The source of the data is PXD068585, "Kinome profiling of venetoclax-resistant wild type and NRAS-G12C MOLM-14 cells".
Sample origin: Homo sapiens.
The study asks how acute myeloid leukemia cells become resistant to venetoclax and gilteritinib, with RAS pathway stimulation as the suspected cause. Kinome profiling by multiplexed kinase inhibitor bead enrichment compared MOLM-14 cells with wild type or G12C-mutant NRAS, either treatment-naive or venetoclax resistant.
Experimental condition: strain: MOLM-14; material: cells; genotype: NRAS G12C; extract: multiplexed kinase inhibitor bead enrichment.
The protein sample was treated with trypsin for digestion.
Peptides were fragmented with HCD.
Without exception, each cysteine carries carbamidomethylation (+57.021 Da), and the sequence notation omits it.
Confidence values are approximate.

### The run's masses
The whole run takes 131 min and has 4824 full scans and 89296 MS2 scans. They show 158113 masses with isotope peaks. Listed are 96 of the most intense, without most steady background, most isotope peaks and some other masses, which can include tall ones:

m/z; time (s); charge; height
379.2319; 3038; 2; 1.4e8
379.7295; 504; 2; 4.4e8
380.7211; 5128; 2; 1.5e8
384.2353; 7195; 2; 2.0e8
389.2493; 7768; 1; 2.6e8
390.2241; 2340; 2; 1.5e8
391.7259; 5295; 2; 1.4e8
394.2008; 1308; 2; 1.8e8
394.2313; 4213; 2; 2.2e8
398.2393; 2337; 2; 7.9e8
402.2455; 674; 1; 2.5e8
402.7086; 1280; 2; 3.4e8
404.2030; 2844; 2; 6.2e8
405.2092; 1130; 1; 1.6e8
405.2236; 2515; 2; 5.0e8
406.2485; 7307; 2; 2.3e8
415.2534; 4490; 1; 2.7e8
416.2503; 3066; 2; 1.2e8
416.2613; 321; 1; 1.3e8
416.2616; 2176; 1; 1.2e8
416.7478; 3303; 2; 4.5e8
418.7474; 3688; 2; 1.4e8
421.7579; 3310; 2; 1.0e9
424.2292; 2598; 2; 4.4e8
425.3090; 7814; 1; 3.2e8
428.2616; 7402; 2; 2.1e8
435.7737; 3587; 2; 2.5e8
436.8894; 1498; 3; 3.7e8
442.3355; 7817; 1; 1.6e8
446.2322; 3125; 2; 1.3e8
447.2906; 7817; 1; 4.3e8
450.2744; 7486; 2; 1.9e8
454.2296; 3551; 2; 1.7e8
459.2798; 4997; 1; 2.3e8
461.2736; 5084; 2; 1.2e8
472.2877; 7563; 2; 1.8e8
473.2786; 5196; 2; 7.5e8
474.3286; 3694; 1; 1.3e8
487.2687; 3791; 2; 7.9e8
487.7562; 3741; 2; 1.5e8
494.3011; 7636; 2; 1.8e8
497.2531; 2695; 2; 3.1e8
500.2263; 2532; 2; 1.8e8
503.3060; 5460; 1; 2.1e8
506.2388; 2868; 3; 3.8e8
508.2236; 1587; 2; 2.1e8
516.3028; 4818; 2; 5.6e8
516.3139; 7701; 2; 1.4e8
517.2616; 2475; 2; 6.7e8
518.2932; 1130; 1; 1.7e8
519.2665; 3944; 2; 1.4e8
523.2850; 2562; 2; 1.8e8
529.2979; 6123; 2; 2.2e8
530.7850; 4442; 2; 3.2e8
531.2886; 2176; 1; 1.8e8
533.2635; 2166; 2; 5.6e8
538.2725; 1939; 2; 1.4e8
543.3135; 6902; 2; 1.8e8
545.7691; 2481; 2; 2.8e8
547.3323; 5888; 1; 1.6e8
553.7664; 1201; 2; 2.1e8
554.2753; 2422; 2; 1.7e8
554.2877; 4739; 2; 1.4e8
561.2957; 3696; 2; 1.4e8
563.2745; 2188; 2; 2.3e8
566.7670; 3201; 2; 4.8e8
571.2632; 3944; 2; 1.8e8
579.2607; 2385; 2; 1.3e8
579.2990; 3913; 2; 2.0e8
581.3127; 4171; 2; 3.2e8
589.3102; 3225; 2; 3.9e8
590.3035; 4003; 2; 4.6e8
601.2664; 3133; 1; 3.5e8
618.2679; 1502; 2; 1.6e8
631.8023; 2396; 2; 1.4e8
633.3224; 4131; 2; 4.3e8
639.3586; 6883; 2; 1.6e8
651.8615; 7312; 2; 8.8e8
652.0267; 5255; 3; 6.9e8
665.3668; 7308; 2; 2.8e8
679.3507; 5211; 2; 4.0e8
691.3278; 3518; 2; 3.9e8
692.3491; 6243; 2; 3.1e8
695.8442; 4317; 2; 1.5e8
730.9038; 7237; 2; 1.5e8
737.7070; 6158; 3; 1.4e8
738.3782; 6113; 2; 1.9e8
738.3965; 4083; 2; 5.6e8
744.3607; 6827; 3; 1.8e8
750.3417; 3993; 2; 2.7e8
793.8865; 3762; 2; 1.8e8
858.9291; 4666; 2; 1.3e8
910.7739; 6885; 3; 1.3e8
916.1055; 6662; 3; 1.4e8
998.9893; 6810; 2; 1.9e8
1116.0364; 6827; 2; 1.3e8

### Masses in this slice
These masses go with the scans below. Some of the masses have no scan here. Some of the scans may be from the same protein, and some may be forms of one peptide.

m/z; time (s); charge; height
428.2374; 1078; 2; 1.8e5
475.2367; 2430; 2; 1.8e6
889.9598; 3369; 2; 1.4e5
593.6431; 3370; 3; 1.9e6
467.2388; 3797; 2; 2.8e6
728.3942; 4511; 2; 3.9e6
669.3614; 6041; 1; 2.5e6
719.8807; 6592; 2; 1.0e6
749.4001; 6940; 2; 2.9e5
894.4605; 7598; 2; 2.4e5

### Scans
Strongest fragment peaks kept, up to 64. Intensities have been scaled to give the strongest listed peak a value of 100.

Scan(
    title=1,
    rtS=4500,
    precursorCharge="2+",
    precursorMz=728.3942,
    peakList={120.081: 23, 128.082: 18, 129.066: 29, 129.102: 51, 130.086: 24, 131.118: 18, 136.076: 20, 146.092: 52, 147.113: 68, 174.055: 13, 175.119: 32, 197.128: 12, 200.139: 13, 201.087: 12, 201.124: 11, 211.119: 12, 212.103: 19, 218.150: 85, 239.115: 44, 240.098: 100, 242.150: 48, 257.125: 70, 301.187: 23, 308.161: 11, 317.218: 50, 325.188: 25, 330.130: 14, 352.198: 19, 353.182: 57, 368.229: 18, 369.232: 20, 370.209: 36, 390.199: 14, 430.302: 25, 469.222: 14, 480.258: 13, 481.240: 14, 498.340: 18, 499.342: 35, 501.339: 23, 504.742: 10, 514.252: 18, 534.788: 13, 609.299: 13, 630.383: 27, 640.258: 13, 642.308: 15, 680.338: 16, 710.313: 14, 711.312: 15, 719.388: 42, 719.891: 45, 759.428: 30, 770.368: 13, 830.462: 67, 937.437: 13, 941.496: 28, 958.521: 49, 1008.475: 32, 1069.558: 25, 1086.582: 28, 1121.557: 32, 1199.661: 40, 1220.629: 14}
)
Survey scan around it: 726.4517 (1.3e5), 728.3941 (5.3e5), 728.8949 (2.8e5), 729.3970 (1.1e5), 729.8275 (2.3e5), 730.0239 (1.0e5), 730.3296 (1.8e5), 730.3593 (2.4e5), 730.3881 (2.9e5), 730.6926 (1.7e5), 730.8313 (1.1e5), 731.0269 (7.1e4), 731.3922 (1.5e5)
Peptide call: QQLQQAEEALVAK
Assignment confidence: very high
Protein: NF-kappa-B essential modulator (IKBKG, Q9Y6K9)
Ions assigned: y1 +K at 147.11, y2 +A at 218.15, y3 +V at 317.22, y4 +L at 430.30, y5 +A at 501.34, y6 +E at 630.38, y7 +E at 759.43, y8 +A at 830.46, y9 +Q at 958.52, y10 +Q at 1086.58, y11 +L at 1199.66, b2 +QQ at 257.13, b3 +L at 370.21, y1-H2O at 129.10, y1-NH3 at 130.09, y2-H2O at 200.14, y2-NH3 at 201.12, y9-NH3 at 941.50, y10-NH3 at 1069.56, y10-H2O++ at 534.79, b2-H2O at 239.12, b2-NH3 at 240.10, b3-H2O at 352.20, b3-NH3 at 353.18, b4-H2O at 480.26, b4-NH3 at 481.24, b5-NH3 at 609.30, b6-NH3 at 680.34, b8-H2O at 937.44, b9-H2O at 1008.48, b10-H2O at 1121.56, b11-H2O at 1220.63, precursor-H2O++ at 719.39, int(AE) at 201.09, int(QL) at 242.15, int(AEE) at 330.13, precursor-H2O++ 13C at 719.89

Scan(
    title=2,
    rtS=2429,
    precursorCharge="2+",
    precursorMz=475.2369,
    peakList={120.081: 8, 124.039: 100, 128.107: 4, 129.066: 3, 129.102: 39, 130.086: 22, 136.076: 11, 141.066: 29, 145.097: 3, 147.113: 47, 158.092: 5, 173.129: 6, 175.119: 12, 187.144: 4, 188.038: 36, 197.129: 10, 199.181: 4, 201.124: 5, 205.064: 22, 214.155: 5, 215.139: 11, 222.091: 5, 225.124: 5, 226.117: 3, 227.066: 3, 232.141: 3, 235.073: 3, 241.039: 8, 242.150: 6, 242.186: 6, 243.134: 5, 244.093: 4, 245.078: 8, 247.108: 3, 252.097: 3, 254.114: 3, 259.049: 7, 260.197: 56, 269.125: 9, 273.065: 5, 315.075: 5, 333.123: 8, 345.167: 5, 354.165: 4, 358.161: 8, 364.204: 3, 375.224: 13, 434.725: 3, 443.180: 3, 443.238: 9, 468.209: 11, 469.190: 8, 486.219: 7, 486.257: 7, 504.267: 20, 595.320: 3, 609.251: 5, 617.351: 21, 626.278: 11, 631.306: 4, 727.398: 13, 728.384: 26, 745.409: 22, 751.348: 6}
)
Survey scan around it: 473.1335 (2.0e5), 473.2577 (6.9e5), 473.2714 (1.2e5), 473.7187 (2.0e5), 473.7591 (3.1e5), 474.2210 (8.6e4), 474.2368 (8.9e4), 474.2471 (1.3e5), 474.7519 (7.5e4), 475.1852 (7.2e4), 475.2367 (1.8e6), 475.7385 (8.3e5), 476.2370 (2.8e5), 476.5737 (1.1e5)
Peptide call: GM(ox)QLEDLK
Assignment confidence: very high
Protein: NF-kappa-B essential modulator (IKBKG, Q9Y6K9)
Ions assigned: y1 +K at 147.11, y2 +L at 260.20, y3 +D at 375.22, y4 +E at 504.27, y5 +L at 617.35, y6 +Q at 745.41, b2 +GM(ox) at 205.06, b3 +Q at 333.12, y1-H2O at 129.10, y1-NH3 at 130.09, y2-H2O at 242.19, y4-H2O at 486.26, y6-H2O at 727.40, y6-NH3 at 728.38, y6-H2O++ at 364.20, b2-CH4SO at 141.07, b3-CH4SO at 269.13, b6-CH4SO at 626.28, precursor-CH4SO++ at 443.24, int(LED) at 358.16, int(QLED) at 486.22

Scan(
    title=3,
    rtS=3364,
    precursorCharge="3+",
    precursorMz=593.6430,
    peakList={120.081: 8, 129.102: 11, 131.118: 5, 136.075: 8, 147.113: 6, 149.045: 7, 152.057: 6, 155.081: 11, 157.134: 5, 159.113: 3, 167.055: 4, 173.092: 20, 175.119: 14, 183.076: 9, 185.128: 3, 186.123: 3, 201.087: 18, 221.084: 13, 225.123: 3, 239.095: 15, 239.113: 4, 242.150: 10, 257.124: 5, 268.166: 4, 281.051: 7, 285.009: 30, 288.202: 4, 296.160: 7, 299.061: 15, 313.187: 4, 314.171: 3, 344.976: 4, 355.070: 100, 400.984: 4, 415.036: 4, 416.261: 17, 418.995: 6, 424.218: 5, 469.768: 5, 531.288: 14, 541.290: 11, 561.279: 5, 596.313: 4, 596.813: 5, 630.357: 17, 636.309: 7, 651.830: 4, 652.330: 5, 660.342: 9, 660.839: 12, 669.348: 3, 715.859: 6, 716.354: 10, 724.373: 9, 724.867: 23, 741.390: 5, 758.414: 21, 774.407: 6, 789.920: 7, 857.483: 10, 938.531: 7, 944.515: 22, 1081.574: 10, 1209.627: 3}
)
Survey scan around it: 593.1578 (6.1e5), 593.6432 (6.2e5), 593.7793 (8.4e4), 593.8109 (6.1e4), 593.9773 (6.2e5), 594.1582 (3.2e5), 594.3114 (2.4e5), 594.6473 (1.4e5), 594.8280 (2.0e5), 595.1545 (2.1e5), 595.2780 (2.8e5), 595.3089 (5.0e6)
Peptide call: EALQQQHSVQVDQLR
Assignment confidence: very high
Protein: NF-kappa-B essential modulator (IKBKG, Q9Y6K9)
Ions assigned: y1 +R at 175.12, y2 +L at 288.20, y3 +Q at 416.26, y4 +D at 531.29, y5 +V at 630.36, y6 +Q at 758.41, y7 +V at 857.48, y8 +S at 944.52, y9 +H at 1081.57, y9++ at 541.29, y10 +Q at 1209.63, y11++ +Q at 669.35, y13++ +LQ at 789.92, b2 +EA at 201.09, b3 +L at 314.17, y6-NH3 at 741.39, y10-H2O++ at 596.31, y11-H2O++ at 660.34, y11-NH3++ at 660.84, y12-H2O++ at 724.37, y12-NH3++ at 724.87, b2-H2O at 183.08, b3-H2O at 296.16, b4-H2O at 424.22, a2 at 173.09, int(AL-CO) at 157.13, int(AL) at 185.13, int(LQ) at 242.15, int(QQ) at 257.12, int(ALQ) at 313.19, y10-H2O++ 13C at 596.81

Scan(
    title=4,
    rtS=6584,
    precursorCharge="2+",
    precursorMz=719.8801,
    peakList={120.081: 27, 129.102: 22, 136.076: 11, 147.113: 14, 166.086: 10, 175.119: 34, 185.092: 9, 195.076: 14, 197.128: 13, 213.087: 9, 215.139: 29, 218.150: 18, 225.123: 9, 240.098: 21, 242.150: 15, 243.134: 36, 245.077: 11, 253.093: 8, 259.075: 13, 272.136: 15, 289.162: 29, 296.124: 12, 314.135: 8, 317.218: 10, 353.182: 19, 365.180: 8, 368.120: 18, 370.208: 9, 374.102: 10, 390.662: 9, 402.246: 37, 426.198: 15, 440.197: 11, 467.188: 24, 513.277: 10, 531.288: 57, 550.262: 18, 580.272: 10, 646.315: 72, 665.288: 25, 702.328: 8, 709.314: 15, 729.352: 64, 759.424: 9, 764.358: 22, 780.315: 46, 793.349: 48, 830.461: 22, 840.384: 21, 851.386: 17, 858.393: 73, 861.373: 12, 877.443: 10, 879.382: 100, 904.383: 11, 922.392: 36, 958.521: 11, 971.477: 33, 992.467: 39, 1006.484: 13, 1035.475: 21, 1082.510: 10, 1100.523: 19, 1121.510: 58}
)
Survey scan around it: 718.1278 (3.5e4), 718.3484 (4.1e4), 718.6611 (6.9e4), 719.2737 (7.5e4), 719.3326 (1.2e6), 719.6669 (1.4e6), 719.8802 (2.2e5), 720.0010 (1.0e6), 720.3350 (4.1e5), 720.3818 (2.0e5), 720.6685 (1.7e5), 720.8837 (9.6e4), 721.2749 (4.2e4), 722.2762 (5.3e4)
Compared with scan 1, the neutral mass is about 17.03 Da lighter. Recurring here: scan 1's y1, y2, y3, y7, y8 and y9. Shifted by that mass: that scan's b2 to 240.10, b3 to 353.18.
Peptide call: (pyro)-QQLQQAEEALVAK
Assignment confidence: high
Protein: NF-kappa-B essential modulator (IKBKG, Q9Y6K9)
Ions assigned: y1 +K at 147.11, y2 +A at 218.15, y3 +V at 317.22, y7 at 759.42, y8 +A at 830.46, y9 +Q at 958.52, b2 +(pyro)-QQ at 240.10, b3 +L at 353.18, y1-H2O at 129.10
Another precursor seems to contribute: DPTVHDDVLELEM(ox)DELNR (3+, m/z 719.33): y1 at 175.12, b2 at 213.09, y2 at 289.16, b3 at 314.14, y3 at 402.25, y4 at 531.29, b5 at 550.26, y5 at 646.32, b6 at 665.29, b7 at 780.32, y6 at 793.35, b8 at 879.38, y7 at 922.39, b9 at 992.47, y8 at 1035.48, b10 at 1121.51

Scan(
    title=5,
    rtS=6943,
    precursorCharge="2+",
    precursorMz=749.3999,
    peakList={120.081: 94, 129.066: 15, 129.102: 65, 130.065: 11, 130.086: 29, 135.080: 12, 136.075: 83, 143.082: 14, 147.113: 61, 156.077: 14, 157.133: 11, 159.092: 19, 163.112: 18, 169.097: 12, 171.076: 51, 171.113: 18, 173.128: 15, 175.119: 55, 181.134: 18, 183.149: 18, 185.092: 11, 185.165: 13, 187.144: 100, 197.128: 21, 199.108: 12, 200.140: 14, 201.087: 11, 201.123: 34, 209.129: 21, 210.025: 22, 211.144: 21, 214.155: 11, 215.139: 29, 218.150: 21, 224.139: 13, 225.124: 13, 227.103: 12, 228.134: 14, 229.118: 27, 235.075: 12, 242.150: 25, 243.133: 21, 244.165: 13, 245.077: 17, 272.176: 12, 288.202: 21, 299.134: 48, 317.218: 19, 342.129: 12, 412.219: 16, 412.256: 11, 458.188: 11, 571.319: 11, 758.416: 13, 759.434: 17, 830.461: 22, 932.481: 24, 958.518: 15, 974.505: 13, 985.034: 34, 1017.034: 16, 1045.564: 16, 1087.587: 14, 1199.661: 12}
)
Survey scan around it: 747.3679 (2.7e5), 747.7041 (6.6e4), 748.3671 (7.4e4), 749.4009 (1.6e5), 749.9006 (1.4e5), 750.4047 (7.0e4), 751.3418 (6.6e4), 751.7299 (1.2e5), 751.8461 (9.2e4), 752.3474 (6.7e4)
Compared with scan 1, the neutral mass is about 42.01 Da heavier. Shared peaks include scan 1's y1, y2, y3, y8, y9 and y11. Shifted by that mass: scan 1's b2 to 299.13, b3 to 412.22.
Peptide call: (ac)-QQLQQAEEALVAK
Assignment confidence: high
Protein: NF-kappa-B essential modulator (IKBKG, Q9Y6K9)
Ions assigned: y1 +K at 147.11, y2 +A at 218.15, y3 +V at 317.22, y8 at 830.46, y9 +Q at 958.52, y11 +LQ at 1199.66, b1 +(ac)-Q at 171.08, b2 +Q at 299.13, b3 +L at 412.22, y1-H2O at 129.10, y1-NH3 at 130.09, y2-H2O at 200.14, y2-NH3 at 201.12, a1 at 143.08, int(QAEE) at 458.19

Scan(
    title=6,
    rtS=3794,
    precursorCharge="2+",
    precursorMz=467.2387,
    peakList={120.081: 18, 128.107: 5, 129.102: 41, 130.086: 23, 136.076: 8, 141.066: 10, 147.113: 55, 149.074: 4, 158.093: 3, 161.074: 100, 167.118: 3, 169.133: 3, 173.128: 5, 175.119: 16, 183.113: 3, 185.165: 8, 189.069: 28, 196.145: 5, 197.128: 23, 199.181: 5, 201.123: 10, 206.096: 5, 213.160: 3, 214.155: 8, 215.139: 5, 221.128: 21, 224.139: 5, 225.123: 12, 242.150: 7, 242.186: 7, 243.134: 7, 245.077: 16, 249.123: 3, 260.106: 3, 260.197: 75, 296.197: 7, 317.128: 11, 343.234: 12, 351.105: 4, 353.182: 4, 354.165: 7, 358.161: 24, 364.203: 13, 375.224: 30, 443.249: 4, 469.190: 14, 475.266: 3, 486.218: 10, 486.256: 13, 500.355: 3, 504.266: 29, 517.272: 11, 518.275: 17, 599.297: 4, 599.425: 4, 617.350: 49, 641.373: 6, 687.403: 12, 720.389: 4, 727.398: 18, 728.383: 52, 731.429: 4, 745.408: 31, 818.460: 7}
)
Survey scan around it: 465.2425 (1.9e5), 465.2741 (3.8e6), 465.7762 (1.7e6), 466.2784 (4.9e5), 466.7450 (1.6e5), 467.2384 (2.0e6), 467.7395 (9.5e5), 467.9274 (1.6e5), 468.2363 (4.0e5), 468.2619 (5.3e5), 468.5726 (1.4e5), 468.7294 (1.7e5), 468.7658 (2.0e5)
Against scan 2, this peptide measures about 16.00 Da lighter. Recurring here: scan 2's y1, y2, y3, y4, y5 and y6. Shifted by that mass: that scan's b2 to 189.07, b3 to 317.13.
Peptide call: GMQLEDLK
Assignment confidence: very high
Protein: NF-kappa-B essential modulator (IKBKG, Q9Y6K9)
Ions assigned: y1 +K at 147.11, y2 +L at 260.20, y3 +D at 375.22, y4 +E at 504.27, y5 +L at 617.35, y6 +Q at 745.41, b2 +GM at 189.07, b3 +Q at 317.13, y1-H2O at 129.10, y1-NH3 at 130.09, y2-H2O at 242.19, y4-H2O at 486.26, y6-H2O at 727.40, y6-NH3 at 728.38, y6-H2O++ at 364.20, a2 at 161.07, int(QL-CO) at 214.16, int(LE-CO) at 215.14, int(LE-H2O) at 225.12, int(QL) at 242.15, int(LE) at 243.13, int(ED) at 245.08, int(MQ) at 260.11, int(LED) at 358.16, int(QLED) at 486.22

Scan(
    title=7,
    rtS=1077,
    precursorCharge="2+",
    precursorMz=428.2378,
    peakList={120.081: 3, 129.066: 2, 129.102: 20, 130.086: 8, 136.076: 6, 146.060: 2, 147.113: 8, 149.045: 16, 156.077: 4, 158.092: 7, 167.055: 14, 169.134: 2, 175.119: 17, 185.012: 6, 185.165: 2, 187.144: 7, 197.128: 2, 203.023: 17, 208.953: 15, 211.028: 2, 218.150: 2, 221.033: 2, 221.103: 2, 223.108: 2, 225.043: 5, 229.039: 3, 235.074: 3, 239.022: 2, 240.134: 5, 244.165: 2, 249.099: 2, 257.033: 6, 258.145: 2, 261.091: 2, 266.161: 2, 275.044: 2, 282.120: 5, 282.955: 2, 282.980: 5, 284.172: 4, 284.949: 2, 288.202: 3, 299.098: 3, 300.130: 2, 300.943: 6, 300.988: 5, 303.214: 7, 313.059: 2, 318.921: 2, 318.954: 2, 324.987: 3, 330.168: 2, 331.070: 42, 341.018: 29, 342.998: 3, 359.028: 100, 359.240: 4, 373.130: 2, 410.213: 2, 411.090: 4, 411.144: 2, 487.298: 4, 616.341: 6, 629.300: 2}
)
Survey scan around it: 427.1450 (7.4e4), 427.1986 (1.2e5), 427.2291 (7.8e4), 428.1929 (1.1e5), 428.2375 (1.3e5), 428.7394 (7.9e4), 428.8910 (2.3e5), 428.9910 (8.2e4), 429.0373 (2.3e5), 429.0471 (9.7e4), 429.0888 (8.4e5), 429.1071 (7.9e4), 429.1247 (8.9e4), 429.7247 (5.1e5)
Peptide call: (pyro)-QKEQALR
Assignment confidence: high
Protein: NF-kappa-B essential modulator (IKBKG, Q9Y6K9)
Ions assigned: y1 +R at 175.12, y2 +L at 288.20, y3 +A at 359.24, y4 +Q at 487.30, y5 +E at 616.34, b2 +(pyro)-QK at 240.13, y1-NH3 at 158.09, b2-NH3 at 223.11

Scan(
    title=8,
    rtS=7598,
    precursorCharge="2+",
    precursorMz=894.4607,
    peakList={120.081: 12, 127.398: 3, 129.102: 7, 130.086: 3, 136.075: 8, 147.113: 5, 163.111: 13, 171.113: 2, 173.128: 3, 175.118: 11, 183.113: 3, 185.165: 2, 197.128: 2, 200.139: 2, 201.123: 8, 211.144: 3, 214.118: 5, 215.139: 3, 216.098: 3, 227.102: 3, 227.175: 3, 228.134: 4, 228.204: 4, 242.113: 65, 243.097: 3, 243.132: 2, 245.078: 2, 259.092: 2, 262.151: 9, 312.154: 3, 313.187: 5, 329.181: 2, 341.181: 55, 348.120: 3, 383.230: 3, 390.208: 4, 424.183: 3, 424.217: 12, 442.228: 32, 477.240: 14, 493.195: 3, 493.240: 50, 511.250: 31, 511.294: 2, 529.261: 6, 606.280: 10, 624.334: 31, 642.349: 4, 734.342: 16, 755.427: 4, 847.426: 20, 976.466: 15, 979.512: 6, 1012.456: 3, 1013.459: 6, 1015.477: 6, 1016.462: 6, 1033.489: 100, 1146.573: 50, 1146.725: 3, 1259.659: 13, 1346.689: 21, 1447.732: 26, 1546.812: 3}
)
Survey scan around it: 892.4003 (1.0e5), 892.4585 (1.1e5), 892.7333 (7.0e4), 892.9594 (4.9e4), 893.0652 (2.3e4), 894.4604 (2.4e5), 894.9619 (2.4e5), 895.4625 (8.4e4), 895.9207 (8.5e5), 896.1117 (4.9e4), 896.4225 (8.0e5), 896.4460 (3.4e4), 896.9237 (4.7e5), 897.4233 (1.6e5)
Peptide call: (ac)-AQVTSLLGELQESQSR
Assignment confidence: high
Protein: NF-kappa-B essential modulator (IKBKG, Q9Y6K9)
Ions assigned: y1 +R at 175.12, y2 +S at 262.15, y3 +Q at 390.21, y4 +S at 477.24, y5 +E at 606.28, y6 +Q at 734.34, y7 +L at 847.43, y8 +E at 976.47, y9 +G at 1033.49, y10 +L at 1146.57, y11 +L at 1259.66, y12 +S at 1346.69, y13 +T at 1447.73, y14 +V at 1546.81, b2 +(ac)-AQ at 242.11, b3 +V at 341.18, b4 +T at 442.23, b5 +S at 529.26, b6 +L at 642.35, b7 +L at 755.43, y9-H2O at 1015.48, y9-NH3 at 1016.46, b4-H2O at 424.22, b5-H2O at 511.25, b6-H2O at 624.33, a2 at 214.12, a3 at 313.19, int(LG) at 171.11, int(VT-CO) at 173.13, int(VT-H2O) at 183.11, int(QV-CO) at 200.14, int(VT) at 201.12, int(EL-CO) at 215.14, int(SQ) at 216.10, int(LL) at 227.18, int(QV) at 228.13, int(EL) at 243.13, int(QVT) at 329.18

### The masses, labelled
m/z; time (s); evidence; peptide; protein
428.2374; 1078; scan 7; (pyro)-QKEQALR; IKBKG
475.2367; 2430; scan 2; GM(ox)QLEDLK; IKBKG
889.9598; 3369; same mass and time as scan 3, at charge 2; EALQQQHSVQVDQLR; IKBKG
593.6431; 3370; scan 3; EALQQQHSVQVDQLR; IKBKG
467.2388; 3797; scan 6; GMQLEDLK; IKBKG
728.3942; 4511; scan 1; QQLQQAEEALVAK; IKBKG
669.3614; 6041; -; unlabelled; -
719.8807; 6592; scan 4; (pyro)-QQLQQAEEALVAK; IKBKG
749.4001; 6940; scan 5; (ac)-QQLQQAEEALVAK; IKBKG
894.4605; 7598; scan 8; (ac)-AQVTSLLGELQESQSR; IKBKG

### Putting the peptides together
- Scans 1, 2, 3, 4, 5, 6, 7 and 8: 5 peptides of NF-kappa-B essential modulator (IKBKG, Q9Y6K9). These scans cover residues 117-123, 144-159, 189-203 and 257-277 of its 419 residues.